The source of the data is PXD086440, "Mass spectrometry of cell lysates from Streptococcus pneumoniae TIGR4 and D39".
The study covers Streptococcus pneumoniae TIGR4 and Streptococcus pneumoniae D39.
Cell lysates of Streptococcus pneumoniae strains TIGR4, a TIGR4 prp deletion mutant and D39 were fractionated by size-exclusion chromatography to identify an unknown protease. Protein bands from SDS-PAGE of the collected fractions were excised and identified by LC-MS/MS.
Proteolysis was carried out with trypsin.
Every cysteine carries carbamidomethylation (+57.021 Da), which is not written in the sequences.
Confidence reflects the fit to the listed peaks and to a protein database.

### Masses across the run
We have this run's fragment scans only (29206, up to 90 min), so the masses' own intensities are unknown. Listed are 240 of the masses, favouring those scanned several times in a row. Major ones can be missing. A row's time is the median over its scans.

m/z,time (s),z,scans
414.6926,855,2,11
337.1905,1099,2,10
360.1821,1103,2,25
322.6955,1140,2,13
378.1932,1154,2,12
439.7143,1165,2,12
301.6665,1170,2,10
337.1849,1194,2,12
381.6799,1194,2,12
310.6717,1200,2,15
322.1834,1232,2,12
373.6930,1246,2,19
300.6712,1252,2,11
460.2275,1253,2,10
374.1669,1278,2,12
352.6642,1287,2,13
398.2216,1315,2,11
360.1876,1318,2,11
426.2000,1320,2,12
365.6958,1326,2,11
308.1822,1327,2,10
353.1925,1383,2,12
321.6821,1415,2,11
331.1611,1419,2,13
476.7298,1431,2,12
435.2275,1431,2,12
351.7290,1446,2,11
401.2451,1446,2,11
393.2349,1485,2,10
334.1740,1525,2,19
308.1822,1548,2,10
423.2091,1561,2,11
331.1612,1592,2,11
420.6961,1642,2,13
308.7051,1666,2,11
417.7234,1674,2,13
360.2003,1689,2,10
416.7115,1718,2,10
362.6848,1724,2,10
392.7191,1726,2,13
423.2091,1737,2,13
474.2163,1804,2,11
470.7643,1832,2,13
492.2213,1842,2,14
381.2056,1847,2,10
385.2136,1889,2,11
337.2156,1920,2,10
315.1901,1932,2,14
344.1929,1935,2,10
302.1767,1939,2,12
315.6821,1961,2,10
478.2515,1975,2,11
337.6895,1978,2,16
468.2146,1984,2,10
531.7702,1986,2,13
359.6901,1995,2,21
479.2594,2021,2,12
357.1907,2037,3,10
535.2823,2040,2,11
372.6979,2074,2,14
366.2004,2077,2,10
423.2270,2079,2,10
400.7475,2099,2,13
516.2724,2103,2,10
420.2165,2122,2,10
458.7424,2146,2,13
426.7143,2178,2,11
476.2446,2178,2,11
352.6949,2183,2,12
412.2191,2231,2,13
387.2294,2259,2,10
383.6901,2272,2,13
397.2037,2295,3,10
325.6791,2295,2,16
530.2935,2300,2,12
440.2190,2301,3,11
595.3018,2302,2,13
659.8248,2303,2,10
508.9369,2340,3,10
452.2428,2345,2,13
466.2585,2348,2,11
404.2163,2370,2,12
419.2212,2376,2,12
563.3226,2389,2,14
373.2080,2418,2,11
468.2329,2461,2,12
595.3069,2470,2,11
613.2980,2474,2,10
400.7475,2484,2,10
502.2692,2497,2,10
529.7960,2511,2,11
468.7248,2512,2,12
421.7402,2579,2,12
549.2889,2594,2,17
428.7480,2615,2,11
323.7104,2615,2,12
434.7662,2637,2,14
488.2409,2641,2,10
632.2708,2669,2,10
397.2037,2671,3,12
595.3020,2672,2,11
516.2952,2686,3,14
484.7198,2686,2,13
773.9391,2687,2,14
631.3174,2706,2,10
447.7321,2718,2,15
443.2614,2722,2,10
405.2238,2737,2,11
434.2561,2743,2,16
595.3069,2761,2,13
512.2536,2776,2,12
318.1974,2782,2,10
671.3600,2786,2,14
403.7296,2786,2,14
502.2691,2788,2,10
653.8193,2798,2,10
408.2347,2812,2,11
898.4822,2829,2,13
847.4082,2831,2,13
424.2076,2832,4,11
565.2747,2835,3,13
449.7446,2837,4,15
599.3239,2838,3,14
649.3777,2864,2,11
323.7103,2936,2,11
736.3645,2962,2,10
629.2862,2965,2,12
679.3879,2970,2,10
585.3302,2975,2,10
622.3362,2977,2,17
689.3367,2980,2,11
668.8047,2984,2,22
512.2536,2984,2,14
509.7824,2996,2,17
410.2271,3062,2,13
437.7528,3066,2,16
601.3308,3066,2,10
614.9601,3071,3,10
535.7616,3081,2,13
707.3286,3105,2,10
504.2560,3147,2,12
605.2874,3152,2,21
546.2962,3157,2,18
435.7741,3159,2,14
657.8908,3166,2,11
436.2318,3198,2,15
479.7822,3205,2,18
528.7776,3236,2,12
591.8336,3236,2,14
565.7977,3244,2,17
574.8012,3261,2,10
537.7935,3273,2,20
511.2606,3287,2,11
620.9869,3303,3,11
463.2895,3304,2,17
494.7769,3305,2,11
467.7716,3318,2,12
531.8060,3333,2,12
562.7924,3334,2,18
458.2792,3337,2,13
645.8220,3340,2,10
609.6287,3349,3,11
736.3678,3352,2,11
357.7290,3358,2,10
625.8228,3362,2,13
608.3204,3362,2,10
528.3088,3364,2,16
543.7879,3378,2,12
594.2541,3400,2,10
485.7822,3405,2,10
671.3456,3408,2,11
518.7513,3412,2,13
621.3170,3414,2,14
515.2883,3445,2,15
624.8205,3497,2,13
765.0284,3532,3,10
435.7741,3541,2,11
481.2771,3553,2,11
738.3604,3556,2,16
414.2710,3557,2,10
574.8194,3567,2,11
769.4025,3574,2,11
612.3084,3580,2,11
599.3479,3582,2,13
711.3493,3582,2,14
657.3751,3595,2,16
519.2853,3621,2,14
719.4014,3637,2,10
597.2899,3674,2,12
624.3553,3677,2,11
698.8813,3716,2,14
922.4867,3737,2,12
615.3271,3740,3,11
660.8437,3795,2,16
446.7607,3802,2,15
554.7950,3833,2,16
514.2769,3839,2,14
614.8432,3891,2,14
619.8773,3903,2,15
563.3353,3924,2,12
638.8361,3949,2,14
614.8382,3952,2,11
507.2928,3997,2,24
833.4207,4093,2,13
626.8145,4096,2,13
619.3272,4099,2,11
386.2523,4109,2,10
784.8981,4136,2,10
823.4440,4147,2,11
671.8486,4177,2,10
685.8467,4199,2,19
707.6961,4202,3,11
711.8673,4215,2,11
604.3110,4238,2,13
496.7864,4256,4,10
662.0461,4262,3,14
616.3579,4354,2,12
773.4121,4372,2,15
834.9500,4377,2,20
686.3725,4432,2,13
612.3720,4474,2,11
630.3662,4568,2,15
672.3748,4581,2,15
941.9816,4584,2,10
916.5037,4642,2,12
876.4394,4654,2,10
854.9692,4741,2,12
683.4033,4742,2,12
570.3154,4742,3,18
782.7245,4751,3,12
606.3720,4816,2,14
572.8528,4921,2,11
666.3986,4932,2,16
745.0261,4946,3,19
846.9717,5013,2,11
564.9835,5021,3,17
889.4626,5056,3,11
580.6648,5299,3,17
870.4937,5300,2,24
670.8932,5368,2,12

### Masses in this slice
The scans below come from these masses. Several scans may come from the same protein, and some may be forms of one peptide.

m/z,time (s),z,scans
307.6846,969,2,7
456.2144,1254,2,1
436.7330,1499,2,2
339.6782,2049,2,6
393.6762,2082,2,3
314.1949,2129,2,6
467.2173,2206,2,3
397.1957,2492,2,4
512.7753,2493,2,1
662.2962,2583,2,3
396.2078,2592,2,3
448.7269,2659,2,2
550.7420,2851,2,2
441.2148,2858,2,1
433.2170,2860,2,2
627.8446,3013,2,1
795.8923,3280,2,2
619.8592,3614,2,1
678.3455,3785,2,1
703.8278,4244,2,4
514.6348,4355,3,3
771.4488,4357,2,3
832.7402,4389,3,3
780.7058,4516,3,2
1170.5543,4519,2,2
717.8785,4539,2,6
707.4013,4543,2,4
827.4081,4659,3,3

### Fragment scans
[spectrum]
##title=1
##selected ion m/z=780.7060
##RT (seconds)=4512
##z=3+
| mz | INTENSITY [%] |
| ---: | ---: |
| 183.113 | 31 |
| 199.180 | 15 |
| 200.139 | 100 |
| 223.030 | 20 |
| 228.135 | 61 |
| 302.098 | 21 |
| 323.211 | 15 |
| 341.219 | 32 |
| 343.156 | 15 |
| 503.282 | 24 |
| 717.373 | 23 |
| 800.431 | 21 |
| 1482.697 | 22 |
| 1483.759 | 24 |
Fragment matches: y4 = 503.282; y6 +DV = 717.373; b2 +NL = 228.135; b3 +L = 341.219; b3-H2O = 323.211; a2 = 200.139
Ranked matches:
1. NLLTEFNSNNTDLM[Oxidation]DVEQVK, tentative
From: UDP-glucose 4-epimerase (cap4J, A0A0H2UNF8), if the peptide is right

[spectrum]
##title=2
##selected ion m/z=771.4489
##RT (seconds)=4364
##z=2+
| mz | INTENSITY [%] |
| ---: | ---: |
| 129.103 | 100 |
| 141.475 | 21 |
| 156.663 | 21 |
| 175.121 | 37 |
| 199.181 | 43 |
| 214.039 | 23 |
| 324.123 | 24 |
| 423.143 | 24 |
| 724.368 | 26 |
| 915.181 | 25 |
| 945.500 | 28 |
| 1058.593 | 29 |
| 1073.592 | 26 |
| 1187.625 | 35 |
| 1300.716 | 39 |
Fragment matches: y1 +R = 175.121; y8 = 945.500; y9 +L = 1058.593; y10 +E = 1187.625; y11 +L = 1300.716
Ranked matches:
1. KLLELDEIQTAIR, fairly confident
From: UDP-glucose 4-epimerase (cap4J, A0A0H2UNF8)

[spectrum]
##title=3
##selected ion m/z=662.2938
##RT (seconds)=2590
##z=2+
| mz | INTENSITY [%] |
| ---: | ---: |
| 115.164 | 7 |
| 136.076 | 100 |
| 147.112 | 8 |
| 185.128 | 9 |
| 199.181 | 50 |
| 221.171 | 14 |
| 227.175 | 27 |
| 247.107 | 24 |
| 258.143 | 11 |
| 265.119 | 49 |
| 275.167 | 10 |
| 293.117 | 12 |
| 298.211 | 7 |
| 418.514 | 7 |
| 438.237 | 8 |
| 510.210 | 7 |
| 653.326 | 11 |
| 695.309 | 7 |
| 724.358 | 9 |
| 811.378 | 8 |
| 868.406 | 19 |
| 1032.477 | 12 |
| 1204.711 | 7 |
Fragment matches: y1 +K = 147.112; y2 +Q = 275.167; y3 +Y = 438.237; y5 +SQ = 653.326; y6 +A = 724.358; y7 +S = 811.378; y8 +G = 868.406; b2 +EY = 293.117; y2-NH3 = 258.143; a2 = 265.119; imm(Y) = 136.076
Ranked matches:
1. EYYGSASQYQK, confident
From: GMP reductase (guaC, Q04K71)

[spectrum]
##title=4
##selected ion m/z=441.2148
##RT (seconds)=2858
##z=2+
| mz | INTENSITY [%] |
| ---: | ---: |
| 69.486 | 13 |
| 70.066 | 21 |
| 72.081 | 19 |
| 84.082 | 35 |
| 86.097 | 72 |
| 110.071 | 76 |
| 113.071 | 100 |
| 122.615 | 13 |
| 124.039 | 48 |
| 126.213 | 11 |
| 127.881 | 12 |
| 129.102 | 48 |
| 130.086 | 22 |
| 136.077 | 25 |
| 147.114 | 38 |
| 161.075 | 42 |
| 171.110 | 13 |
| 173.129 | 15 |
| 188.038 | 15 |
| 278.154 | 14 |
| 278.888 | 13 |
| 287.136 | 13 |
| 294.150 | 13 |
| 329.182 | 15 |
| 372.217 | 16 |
Fragment matches: y1 +K = 147.114; y2 +M[Oxidation] = 294.150; y1-H2O = 129.102; y1-NH3 = 130.086; imm(V) = 72.081; imm(K-NH3) = 84.082
Ranked matches:
1. KCVEAM[Oxidation]K, tentative
From: Putative ATPase involved in DNA repair (SAMEA3381414_00554, A0A4J2FLJ5), if the peptide is right

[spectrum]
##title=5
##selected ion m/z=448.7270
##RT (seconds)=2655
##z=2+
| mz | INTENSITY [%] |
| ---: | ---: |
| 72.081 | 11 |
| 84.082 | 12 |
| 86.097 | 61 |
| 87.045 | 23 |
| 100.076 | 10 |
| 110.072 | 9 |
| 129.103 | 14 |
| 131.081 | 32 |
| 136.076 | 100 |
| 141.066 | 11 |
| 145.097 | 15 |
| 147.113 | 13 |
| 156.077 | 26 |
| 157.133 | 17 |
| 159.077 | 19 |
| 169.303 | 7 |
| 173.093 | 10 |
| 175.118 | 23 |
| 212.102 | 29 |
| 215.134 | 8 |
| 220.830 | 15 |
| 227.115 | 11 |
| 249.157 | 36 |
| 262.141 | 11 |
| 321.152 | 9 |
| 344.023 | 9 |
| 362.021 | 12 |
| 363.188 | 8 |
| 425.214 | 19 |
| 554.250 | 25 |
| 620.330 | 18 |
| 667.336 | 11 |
Fragment matches: y1 +R = 175.118; y3 +SY = 425.214; y4 +E = 554.250; y5 +L = 667.336; b2 +AS = 159.077; y2-NH3 = 321.152; b2-H2O = 141.066; b3-H2O = 212.102; a2 = 131.081; imm(L/I) = 86.097; imm(Y) = 136.076
Ranked matches:
1. ASALESYR, confident
From: 4-alpha-glucanotransferase (malQ, P0A3Q0)

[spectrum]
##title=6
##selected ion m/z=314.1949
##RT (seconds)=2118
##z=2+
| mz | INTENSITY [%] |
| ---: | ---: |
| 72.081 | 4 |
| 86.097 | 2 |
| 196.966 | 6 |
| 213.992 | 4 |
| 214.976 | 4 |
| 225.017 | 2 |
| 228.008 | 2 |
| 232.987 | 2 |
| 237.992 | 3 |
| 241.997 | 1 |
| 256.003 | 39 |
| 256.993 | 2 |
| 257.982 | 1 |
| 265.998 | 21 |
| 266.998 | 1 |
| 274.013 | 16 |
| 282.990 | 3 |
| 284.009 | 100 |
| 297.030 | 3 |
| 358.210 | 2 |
Fragment matches: y4 = 358.210; imm(V) = 72.081; imm(L/I) = 86.097
Ranked matches:
1. VGIGPGK, tentative
From: GMP reductase (guaC, Q04K71), if the peptide is right

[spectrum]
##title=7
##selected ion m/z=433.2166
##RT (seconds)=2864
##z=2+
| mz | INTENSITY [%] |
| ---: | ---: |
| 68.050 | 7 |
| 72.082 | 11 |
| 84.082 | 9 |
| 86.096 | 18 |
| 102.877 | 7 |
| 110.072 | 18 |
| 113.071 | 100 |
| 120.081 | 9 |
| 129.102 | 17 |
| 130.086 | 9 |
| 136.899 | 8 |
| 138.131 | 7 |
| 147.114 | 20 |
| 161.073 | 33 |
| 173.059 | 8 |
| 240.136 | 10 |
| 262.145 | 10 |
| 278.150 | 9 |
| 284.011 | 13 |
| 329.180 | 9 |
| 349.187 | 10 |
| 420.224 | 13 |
Fragment matches: y1 +K = 147.114; y2 +M = 278.150; y3 +A = 349.187; y4 +A = 420.224; y1-H2O = 129.102; y1-NH3 = 130.086; a2 = 161.073; internal GSIA = 329.180; imm(K-NH3) = 84.082; imm(L/I) = 86.096
Ranked matches:
1. GMGSIAAMK, fairly confident
From: Inosine-5'-monophosphate dehydrogenase (guaB, A0A0H2ZNT2)

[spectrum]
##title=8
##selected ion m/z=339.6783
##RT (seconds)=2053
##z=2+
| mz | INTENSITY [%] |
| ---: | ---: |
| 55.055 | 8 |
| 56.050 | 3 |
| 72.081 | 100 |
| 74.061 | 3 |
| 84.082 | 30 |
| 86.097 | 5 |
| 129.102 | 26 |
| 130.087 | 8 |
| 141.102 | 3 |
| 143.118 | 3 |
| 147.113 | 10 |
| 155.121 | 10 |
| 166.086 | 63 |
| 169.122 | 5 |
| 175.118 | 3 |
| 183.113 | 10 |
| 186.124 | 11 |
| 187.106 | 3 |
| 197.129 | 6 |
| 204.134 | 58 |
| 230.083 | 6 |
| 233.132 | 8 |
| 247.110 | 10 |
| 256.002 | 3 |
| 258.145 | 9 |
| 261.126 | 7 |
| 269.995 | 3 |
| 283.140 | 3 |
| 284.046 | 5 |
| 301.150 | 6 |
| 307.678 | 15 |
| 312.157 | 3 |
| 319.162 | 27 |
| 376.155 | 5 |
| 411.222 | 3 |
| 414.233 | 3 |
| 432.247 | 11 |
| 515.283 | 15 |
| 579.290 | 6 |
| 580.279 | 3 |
Fragment matches: no ion series assigned
Ranked matches: not identified

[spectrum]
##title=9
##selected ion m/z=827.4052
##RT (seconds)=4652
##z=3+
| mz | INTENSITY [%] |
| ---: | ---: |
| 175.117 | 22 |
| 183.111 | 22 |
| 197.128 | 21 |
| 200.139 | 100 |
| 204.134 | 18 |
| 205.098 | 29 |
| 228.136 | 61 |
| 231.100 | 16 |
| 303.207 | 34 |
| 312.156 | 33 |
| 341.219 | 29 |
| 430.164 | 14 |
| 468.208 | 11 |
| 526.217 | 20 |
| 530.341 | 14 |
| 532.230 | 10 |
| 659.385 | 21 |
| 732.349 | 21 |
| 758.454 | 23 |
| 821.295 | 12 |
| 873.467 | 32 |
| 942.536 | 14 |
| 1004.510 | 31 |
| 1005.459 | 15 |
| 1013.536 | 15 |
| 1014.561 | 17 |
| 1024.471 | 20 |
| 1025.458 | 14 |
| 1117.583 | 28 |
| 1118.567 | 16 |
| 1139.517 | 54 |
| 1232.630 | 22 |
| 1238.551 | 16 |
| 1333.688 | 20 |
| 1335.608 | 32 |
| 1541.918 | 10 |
Fragment matches: y1 +R = 175.117; y4 +QVK = 530.341; y5 +E = 659.385; y6 +V = 758.454; y7 +D = 873.467; y8 +M = 1004.510; y9 +L = 1117.583; y10 +D = 1232.630; y11 +T = 1333.688; b2 +NL = 228.136; b3 +L = 341.219; a2 = 200.139; internal TE = 231.100
Ranked matches:
1. NLLTEFNSNNTDLMDVEQVKR, confident
From: UDP-glucose 4-epimerase (cap4J, A0A0H2UNF8)

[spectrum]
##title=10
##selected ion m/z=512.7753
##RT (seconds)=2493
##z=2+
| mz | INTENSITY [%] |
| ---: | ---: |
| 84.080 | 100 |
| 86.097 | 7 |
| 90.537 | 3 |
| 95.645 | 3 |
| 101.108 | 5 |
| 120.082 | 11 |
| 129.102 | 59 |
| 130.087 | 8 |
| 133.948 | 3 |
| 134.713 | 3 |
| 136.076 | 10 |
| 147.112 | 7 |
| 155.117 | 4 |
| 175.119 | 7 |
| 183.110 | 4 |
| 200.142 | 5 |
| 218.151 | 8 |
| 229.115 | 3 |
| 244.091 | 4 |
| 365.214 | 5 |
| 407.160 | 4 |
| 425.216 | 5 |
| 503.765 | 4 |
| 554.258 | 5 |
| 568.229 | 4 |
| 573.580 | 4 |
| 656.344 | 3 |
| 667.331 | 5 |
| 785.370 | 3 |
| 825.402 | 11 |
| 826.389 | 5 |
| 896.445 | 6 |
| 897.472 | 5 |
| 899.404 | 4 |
Compared with scan 5, the neutral mass is about 128.10 Da heavier. The peaks in common include that scan's y1, y3, y4 and y5.
Fragment matches: y1 +R = 175.119; y3 +SY = 425.216; y4 +E = 554.258; y5 +L = 667.331; y7 +SA = 825.402; y8 +A = 896.445; b2 +KA = 200.142; b2-NH3 = 183.110; a1 = 101.108; prec-H2O^2+ = 503.765; imm(K-NH3) = 84.080; imm(L/I) = 86.097; imm(Y) = 136.076
Ranked matches:
1. KASALESYR, confident
From: 4-alpha-glucanotransferase (malQ, P0A3Q0)

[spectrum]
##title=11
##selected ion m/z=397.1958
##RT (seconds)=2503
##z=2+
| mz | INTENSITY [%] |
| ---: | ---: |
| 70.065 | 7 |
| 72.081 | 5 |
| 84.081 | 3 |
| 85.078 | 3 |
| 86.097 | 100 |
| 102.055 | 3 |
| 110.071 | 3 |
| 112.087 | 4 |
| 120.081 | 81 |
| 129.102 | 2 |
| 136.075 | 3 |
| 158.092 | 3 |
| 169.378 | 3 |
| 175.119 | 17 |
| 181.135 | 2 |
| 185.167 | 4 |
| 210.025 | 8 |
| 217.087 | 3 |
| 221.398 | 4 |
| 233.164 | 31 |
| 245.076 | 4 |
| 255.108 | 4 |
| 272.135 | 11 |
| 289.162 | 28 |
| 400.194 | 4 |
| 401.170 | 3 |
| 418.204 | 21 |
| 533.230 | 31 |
Fragment matches: no ion series assigned
Ranked matches: no reliable match

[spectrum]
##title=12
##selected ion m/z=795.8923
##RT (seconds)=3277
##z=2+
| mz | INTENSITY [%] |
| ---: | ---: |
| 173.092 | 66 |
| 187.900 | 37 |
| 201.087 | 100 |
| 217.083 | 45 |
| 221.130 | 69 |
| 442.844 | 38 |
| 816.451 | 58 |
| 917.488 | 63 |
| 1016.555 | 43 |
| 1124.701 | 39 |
Fragment matches: y7 = 816.451; y8 +T = 917.488; y9 +V = 1016.555; b2 +AE = 201.087; a2 = 173.092; internal DT = 217.083
Ranked matches:
1. AEADTSVTLGNHTFK, fairly confident
From: GMP reductase (guaC, Q04K71)

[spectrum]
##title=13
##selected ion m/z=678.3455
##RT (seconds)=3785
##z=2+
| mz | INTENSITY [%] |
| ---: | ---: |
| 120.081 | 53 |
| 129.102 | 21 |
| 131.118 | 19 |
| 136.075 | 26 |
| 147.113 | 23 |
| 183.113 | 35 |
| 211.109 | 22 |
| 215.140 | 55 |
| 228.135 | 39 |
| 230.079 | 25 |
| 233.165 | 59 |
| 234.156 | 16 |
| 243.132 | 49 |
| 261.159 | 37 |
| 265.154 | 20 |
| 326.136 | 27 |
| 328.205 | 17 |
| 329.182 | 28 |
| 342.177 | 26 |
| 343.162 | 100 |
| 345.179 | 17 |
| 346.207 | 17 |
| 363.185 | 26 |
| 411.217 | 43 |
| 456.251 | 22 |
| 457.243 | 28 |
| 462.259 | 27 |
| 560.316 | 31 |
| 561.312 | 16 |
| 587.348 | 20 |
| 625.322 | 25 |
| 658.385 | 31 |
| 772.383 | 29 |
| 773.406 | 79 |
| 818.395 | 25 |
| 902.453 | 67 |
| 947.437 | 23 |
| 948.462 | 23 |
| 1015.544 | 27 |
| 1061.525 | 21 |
Fragment matches: y1 +K = 147.113; y3 +ES = 363.185; y4 +V = 462.259; y5 +Y = 625.322; y6 +F = 772.383; b2 +IE = 243.132; y1-H2O = 129.102; y3-H2O = 345.179; a2 = 215.140; a3 = 329.182; internal NNL = 342.177; imm(F) = 120.081; imm(Y) = 136.075
Ranked matches:
1. IENNLFYVESK, confident
From: alpha-galactosidase (agaN, A0A0U0PRI9)

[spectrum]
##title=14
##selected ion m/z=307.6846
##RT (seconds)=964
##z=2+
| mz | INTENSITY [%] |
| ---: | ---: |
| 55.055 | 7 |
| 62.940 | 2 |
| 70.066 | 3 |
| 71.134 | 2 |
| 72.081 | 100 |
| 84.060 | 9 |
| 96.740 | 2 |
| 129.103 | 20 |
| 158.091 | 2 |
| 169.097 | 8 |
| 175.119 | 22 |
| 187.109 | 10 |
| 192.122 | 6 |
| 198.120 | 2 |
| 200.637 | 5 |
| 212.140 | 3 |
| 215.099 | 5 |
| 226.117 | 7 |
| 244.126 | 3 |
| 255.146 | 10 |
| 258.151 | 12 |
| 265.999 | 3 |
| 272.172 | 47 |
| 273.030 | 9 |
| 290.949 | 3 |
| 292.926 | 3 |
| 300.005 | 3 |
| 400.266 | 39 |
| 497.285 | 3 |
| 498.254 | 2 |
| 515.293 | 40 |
Fragment matches: no ion series assigned
Ranked matches: unknown

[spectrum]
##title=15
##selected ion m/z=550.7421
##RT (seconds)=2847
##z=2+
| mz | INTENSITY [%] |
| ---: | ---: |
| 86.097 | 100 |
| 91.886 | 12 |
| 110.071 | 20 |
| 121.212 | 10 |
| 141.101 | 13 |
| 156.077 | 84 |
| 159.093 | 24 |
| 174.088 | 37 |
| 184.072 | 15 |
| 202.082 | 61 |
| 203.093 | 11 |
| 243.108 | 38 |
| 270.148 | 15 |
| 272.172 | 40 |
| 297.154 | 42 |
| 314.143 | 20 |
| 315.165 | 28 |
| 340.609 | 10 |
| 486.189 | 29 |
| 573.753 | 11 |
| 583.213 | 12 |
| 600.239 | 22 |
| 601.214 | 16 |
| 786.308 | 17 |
Fragment matches: y1 +H = 156.077; y2 +S = 243.108; y3 +A = 314.143; y5 +GD = 486.189; y6 +N = 600.239; y7 +W = 786.308; b2 +NS = 202.082; b3 +I = 315.165; y6-NH3 = 583.213; b2-H2O = 184.072; b3-H2O = 297.154; a2 = 174.088; imm(L/I) = 86.097; imm(H) = 110.071; imm(W) = 159.093
Ranked matches:
1. NSIWNGDASH, confident
From: GMP reductase (guaC, Q04K71)

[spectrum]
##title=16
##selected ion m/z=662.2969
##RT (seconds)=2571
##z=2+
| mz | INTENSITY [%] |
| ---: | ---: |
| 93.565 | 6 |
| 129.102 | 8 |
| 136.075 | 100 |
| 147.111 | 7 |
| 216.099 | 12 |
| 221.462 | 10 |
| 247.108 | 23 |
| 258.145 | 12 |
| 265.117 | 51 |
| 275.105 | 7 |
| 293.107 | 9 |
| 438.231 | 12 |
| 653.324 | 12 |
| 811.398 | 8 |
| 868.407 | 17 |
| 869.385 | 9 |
Same precursor as scan 3 and at about the same time. Shared peaks include scan 3's y1, y3, y5 and y8.
Fragment matches: y1 +K = 147.111; y3 +YQ = 438.231; y5 +SQ = 653.324; y7 +SA = 811.398; y8 +G = 868.407; b2 +EY = 293.107; y1-H2O = 129.102; y2-NH3 = 258.145; b2-H2O = 275.105; a2 = 265.117; imm(Y) = 136.075
Ranked matches:
1. EYYGSASQYQK, confident
From: GMP reductase (guaC, Q04K71)

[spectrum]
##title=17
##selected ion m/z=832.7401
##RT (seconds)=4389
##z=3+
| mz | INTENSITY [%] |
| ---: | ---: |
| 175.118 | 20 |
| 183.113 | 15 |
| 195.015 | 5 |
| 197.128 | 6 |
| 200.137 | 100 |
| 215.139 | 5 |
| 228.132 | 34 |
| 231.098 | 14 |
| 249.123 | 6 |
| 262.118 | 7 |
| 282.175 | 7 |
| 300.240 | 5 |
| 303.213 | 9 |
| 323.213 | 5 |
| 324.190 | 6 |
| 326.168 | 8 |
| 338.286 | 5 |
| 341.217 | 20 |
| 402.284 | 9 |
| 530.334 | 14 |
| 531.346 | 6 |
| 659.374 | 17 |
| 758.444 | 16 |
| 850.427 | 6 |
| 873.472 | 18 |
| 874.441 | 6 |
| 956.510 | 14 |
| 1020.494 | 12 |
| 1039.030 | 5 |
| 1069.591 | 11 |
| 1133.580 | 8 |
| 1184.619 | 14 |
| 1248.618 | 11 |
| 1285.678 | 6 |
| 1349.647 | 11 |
Compared with scan 9, the neutral mass is about 16.00 Da heavier. Recurring here: that scan's b2, b3, y1, y4, y5, y6 and y7. Shifted by that mass: scan 9's y8 to 1020.494, y9 to 1133.580, y10 to 1248.618.
Fragment matches: y1 +R = 175.118; y2 +K = 303.213; y3 +V = 402.284; y4 +Q = 530.334; y5 +E = 659.374; y6 +V = 758.444; y7 +D = 873.472; y8 +M[Oxidation] = 1020.494; y9 +L = 1133.580; y10 +D = 1248.618; y11 +T = 1349.647; b2 +NL = 228.132; b3 +L = 341.217; y8-CH4SO = 956.510; y9-CH4SO = 1069.591; y10-CH4SO = 1184.619; b3-H2O = 323.213; b3-NH3 = 324.190; a2 = 200.137; internal LT-H2O = 197.128; internal LT = 215.139; internal TE = 231.098; internal FN = 262.118
Ranked matches:
1. NLLTEFNSNNTDLM[Oxidation]DVEQVKR, confident
From: UDP-glucose 4-epimerase (cap4J, A0A0H2UNF8)

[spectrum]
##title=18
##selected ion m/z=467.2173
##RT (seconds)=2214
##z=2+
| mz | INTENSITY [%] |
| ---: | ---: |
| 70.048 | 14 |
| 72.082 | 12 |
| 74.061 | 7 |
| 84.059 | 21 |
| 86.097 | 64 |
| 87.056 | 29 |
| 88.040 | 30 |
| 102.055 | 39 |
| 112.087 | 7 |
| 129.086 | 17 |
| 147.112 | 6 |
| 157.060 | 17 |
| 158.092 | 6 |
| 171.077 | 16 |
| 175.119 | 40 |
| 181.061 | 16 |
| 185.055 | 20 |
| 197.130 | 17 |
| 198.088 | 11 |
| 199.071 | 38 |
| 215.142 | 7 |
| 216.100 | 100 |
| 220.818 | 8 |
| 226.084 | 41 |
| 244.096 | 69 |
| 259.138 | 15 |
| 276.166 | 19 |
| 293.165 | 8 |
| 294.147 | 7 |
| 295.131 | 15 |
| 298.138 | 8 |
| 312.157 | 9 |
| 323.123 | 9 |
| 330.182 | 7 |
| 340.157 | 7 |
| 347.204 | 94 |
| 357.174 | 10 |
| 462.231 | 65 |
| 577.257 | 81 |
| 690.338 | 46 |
Fragment matches: y1 +R = 175.119; y2 +T = 276.166; y3 +A = 347.204; y4 +D = 462.231; y5 +D = 577.257; y6 +I = 690.338; b2 +NE = 244.096; b3 +I = 357.174; y1-NH3 = 158.092; y2-NH3 = 259.138; y3-NH3 = 330.182; b2-H2O = 226.084; a1 = 87.056; a2 = 216.100; imm(T) = 74.061; imm(L/I) = 86.097; imm(D) = 88.040; imm(E) = 102.055; imm(R-NH3) = 112.087
Ranked matches:
1. NEIDDATR, confident
From: 4-alpha-glucanotransferase (malQ, P0A3Q0)

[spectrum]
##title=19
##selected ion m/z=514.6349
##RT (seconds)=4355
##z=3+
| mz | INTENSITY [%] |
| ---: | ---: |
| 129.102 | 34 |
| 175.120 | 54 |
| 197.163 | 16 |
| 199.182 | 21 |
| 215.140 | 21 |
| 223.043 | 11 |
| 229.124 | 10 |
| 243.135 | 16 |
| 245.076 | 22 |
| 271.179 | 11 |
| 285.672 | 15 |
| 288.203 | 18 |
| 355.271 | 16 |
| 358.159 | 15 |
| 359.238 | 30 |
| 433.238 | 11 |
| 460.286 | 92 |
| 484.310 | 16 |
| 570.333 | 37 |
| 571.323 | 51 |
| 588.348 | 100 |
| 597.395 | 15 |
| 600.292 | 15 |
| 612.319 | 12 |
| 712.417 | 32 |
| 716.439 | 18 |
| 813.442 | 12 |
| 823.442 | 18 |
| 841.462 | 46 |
Fragment matches: y1 +R = 175.120; y2 +I = 288.203; y3 +A = 359.238; y4 +T = 460.286; y5 +Q = 588.348; b3 +KLL = 355.271; b4 +E = 484.310; b5 +L = 597.395; b6 +D = 712.417; b7 +E = 841.462; y2-NH3 = 271.179; y5-H2O = 570.333; y5-NH3 = 571.323; y5-H2O^2+ = 285.672; y7-NH3 = 813.442; b7-H2O = 823.442; internal LE-CO = 215.140; internal LE = 243.135; internal DE = 245.076; internal ELD = 358.159
Ranked matches:
1. KLLELDEIQTAIR, confident
From: UDP-glucose 4-epimerase (cap4J, A0A0H2UNF8)

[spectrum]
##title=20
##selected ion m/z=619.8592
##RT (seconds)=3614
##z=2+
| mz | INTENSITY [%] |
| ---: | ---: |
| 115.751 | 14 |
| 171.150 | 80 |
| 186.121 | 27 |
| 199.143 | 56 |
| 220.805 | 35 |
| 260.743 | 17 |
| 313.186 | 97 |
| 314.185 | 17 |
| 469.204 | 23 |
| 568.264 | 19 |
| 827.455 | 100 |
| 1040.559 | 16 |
Fragment matches: y8 = 827.455; y10 +NV = 1040.559; b2 +VV = 199.143; b3 +N = 313.186; a2 = 171.150; internal PNAGE = 469.204
Ranked matches:
1. VVNVPNAGEVLK, fairly confident
From: alpha-galactosidase (agaN, A0A0U0PRI9)

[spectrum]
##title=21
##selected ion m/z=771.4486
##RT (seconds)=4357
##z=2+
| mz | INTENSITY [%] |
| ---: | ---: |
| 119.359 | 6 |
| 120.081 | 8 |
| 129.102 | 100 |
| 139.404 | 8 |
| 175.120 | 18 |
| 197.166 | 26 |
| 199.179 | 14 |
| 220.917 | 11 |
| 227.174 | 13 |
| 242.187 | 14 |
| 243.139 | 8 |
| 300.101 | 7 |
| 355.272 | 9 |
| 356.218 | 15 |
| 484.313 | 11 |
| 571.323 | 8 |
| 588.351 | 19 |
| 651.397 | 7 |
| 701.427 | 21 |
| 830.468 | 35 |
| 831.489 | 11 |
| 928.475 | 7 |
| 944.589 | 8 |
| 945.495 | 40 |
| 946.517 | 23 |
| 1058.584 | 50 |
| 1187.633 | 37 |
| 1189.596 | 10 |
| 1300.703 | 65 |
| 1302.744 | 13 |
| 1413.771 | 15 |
The same neutral mass as scan 19, at another charge and at about the same time. The peaks in common include that scan's b3, b4, y1 and y5.
Fragment matches: y1 +R = 175.120; y5 = 588.351; y6 +I = 701.427; y7 +E = 830.468; y8 +D = 945.495; y9 +L = 1058.584; y10 +E = 1187.633; y11 +L = 1300.703; y12 +L = 1413.771; b2 +KL = 242.187; b3 +L = 355.272; b4 +E = 484.313; y5-NH3 = 571.323; y8-NH3 = 928.475; internal LL-CO = 199.179; internal LL = 227.174; internal LLE = 356.218
Ranked matches:
1. KLLELDEIQTAIR, confident
From: UDP-glucose 4-epimerase (cap4J, A0A0H2UNF8)

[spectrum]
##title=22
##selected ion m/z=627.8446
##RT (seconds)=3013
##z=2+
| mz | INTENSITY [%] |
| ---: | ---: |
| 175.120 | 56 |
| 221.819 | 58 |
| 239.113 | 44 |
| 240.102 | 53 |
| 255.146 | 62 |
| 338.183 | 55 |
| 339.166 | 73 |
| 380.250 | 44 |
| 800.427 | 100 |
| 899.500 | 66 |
Fragment matches: y1 +R = 175.120; y8 = 800.427; y9 +V = 899.500; b2-H2O = 239.113; b2-NH3 = 240.102; b3-H2O = 338.183; b3-NH3 = 339.166
Ranked matches:
1. QQVVGDAPTLAR, fairly confident
From: Penicillin-binding protein 1B (pbp1B, A0A0H2ZPW7)

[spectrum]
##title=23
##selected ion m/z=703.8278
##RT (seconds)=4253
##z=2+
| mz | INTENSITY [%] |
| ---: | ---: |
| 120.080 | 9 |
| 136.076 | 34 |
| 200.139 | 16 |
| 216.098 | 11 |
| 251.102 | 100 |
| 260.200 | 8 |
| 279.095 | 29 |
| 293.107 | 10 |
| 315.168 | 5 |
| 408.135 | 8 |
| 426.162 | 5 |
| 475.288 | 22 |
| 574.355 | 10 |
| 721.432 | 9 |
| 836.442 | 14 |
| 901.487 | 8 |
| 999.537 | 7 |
Fragment matches: y2 +LK = 260.200; y4 +SQ = 475.288; y5 +V = 574.355; y6 +F = 721.432; y7 +D = 836.442; b2 +DY = 279.095; b3 +E = 408.135; a2 = 251.102; internal SQ = 216.098; internal VSQ = 315.168; internal YDF = 426.162; imm(F) = 120.080; imm(Y) = 136.076
Ranked matches:
1. DYEYDFVSQLK, confident
From: GMP reductase (guaC, Q04K71)

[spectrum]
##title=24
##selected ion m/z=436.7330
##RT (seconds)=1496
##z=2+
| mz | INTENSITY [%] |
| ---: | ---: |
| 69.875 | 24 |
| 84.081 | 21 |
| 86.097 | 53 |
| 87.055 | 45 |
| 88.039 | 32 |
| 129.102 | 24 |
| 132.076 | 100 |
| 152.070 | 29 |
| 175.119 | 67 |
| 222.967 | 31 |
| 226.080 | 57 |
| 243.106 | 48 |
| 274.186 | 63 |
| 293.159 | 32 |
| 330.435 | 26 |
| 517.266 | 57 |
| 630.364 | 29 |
Fragment matches: y1 +R = 175.119; y2 +V = 274.186; y4 +NE = 517.266; y5 +L = 630.364; b2 +NQ = 243.106; b2-NH3 = 226.080; a1 = 87.055; imm(L/I) = 86.097
Ranked matches:
1. NQLNEVR, fairly confident
From: alpha-galactosidase (agaN, A0A0U0PRI9)

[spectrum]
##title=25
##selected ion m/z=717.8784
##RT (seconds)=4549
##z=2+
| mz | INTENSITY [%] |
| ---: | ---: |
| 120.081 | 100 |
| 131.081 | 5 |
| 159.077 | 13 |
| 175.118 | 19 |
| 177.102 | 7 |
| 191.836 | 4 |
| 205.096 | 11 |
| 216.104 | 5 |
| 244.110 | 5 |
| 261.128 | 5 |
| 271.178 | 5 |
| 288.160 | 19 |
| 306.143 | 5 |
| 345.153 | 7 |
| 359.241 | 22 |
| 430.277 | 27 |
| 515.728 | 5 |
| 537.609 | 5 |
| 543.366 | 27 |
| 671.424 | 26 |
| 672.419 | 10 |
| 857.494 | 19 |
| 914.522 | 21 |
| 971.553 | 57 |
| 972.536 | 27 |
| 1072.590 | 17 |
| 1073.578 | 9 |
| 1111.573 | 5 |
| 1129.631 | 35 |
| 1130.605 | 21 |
Fragment matches: y1 +R = 175.118; y3 +AL = 359.241; y4 +A = 430.277; y5 +L = 543.366; y6 +Q = 671.424; y7 +W = 857.494; y8 +G = 914.522; y9 +G = 971.553; y10 +T = 1072.590; y11 +G = 1129.631; b2 +TG = 159.077; b3 +F = 306.143; y2-NH3 = 271.178; b4-H2O = 345.153; a2 = 131.081; internal GF-CO = 177.102; internal GF = 205.096; internal GW = 244.110; imm(F) = 120.081
Ranked matches:
1. TGFGTGGWQLAALR, confident
From: GMP reductase (guaC, Q04K71)

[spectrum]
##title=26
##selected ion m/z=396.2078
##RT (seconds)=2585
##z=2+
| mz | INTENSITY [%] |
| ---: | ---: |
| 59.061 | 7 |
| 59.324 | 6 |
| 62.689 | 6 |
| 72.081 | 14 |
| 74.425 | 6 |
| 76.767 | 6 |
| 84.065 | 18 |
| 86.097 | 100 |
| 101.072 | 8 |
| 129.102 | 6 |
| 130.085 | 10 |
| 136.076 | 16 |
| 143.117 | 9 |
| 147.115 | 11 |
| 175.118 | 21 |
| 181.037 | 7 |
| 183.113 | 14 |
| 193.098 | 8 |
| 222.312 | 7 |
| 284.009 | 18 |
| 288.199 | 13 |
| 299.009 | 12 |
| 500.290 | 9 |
Fragment matches: no ion series assigned
Ranked matches: no peptide assigned

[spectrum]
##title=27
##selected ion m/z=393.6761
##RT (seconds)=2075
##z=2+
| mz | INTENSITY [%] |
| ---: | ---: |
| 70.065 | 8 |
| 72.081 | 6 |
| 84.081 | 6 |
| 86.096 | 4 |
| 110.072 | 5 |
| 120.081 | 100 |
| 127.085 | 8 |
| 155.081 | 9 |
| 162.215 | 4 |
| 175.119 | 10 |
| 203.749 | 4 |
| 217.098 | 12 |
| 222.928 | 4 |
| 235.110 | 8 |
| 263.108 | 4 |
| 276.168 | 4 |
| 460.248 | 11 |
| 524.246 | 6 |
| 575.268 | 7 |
Fragment matches: no ion series assigned
Ranked matches: unassigned

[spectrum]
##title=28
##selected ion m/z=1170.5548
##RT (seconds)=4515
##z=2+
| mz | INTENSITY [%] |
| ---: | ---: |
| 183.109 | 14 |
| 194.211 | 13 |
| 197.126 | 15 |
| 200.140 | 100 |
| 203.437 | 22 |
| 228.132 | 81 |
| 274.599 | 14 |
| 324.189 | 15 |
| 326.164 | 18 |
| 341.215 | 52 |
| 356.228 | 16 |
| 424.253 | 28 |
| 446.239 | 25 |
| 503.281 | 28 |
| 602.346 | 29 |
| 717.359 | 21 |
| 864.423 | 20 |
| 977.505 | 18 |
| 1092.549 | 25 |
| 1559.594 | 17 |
Relative to scan 17, the neutral mass is about 156.10 Da lighter. Shared peaks include that scan's b2 and b3. Moved by the same mass: that scan's y5 to 503.281 (y4 here), y6 to 602.346 (y5 here).
Fragment matches: y4 = 503.281; y5 +V = 602.346; y7 +M[Oxidation]D = 864.423; y8 +L = 977.505; b2 +NL = 228.132; b3 +L = 341.215; y3-H2O = 356.228; b3-NH3 = 324.189; b4-H2O = 424.253; a2 = 200.140
Ranked matches:
1. NLLTEFNSNNTDLM[Oxidation]DVEQVK, fairly confident
From: UDP-glucose 4-epimerase (cap4J, A0A0H2UNF8)

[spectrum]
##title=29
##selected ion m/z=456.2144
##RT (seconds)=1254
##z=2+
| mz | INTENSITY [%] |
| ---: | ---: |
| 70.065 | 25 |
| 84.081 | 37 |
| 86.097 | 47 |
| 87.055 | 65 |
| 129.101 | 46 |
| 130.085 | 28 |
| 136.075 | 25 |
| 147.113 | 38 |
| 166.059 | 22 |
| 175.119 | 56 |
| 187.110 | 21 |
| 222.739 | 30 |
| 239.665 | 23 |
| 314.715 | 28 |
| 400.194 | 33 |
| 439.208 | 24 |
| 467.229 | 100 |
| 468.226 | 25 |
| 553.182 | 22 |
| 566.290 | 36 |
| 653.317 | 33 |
Fragment matches: y1 +R = 175.119; y3 +YE = 467.229; y4 +V = 566.290; y5 +S = 653.317; imm(N) = 87.055; imm(Y) = 136.075
Ranked matches:
1. GSNSVYER, confident
From: alpha-galactosidase (agaN, A0A0U0PRI9)

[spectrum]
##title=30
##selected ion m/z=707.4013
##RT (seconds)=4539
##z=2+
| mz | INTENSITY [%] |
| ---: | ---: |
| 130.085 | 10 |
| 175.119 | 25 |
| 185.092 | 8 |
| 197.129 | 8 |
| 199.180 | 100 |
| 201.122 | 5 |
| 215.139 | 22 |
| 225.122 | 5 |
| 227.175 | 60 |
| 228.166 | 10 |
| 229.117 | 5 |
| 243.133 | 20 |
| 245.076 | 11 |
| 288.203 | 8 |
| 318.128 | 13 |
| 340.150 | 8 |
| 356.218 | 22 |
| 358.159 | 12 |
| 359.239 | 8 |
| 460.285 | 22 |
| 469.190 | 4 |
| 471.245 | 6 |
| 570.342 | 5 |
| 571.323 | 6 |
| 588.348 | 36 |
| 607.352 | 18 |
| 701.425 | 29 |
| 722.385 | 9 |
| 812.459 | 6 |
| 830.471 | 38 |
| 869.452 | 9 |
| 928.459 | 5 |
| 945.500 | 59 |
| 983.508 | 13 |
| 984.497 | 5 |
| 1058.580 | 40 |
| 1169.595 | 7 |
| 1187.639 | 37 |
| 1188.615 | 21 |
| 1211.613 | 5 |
Compared with scan 21, this peptide measures about 128.09 Da lighter. Shared peaks include scan 21's y1, y5, y6, y7, y8, y9 and y10. Moved by the same mass: that scan's b3 to 227.175 (b2 here), b4 to 356.218 (b3 here).
Fragment matches: y1 +R = 175.119; y2 +I = 288.203; y3 +A = 359.239; y4 +T = 460.285; y5 +Q = 588.348; y6 +I = 701.425; y7 +E = 830.471; y8 +D = 945.500; y9 +L = 1058.580; y10 +E = 1187.639; b2 +LL = 227.175; b3 +E = 356.218; y5-H2O = 570.342; y5-NH3 = 571.323; y7-H2O = 812.459; y8-NH3 = 928.459; a2 = 199.180; internal LD-CO = 201.122; internal LE-CO = 215.139; internal LE-H2O = 225.122; internal LD = 229.117; internal LE = 243.133; internal DE = 245.076; internal ELD-H2O = 340.150; internal ELD = 358.159; internal LELD = 471.245
Ranked matches:
1. LLELDEIQTAIR, confident
From: UDP-glucose 4-epimerase (cap4J, A0A0H2UNF8)
Probable co-eluting peptide: TTDLNFDFATLR (2+), giving b3 = 318.128; y5 = 607.352; y6 = 722.385; y7 = 869.452

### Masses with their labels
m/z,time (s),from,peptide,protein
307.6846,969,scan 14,unknown,-
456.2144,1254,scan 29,GSNSVYER,agaN
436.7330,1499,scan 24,NQLNEVR,agaN
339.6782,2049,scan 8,unknown,-
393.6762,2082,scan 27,unknown,-
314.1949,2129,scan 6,VGIGPGK (uncertain),"guaC, if the peptide is right"
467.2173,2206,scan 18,NEIDDATR,malQ
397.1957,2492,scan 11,unknown,-
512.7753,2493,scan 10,KASALESYR,malQ
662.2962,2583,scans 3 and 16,EYYGSASQYQK,guaC
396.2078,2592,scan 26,unknown,-
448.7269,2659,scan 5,ASALESYR,malQ
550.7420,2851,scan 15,NSIWNGDASH,guaC
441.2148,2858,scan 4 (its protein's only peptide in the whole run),KCVEAM[Oxidation]K (only a guess),"Putative ATPase involved in DNA repair (A0A4J2FLJ5), if the peptide is right (rests on one peptide)"
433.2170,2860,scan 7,GMGSIAAMK,guaB
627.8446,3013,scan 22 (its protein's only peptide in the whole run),QQVVGDAPTLAR,pbp1B (rests on one peptide)
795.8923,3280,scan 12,AEADTSVTLGNHTFK,guaC
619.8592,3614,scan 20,VVNVPNAGEVLK,agaN
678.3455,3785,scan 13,IENNLFYVESK,agaN
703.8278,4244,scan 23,DYEYDFVSQLK,guaC
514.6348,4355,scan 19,KLLELDEIQTAIR,cap4J
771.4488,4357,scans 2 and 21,KLLELDEIQTAIR,cap4J
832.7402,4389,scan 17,NLLTEFNSNNTDLM[Oxidation]DVEQVKR,cap4J
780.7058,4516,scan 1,NLLTEFNSNNTDLM[Oxidation]DVEQVK (uncertain),"cap4J, if the peptide is right"
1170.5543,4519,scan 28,NLLTEFNSNNTDLM[Oxidation]DVEQVK,cap4J
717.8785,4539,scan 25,TGFGTGGWQLAALR,guaC
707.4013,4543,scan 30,LLELDEIQTAIR,cap4J
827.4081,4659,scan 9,NLLTEFNSNNTDLMDVEQVKR,cap4J

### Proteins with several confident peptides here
- Scans 2, 9, 17, 19, 21, 28 and 30: 4 peptides of UDP-glucose 4-epimerase (cap4J, A0A0H2UNF8). These scans cover residues 310-343 of its 351 residues. Scan 1 may belong here too.
- Scans 3, 12, 15, 16, 23 and 25: 5 peptides of GMP reductase (guaC, Q04K71). These scans cover residues 26-40, 99-109, 182-195, 254-264 and 319-328 of its 328 residues. Scan 6 may belong here too.
- Scans 5, 10 and 18: 3 peptides of 4-alpha-glucanotransferase (malQ, P0A3Q0). These scans cover residues 169-177 and 405-412 of its 505 residues.
- Scans 13, 20, 24 and 29: 4 peptides of alpha-galactosidase (agaN, A0A0U0PRI9). These scans cover residues 5-15, 42-49, 258-264 and 594-605 of its 946 residues.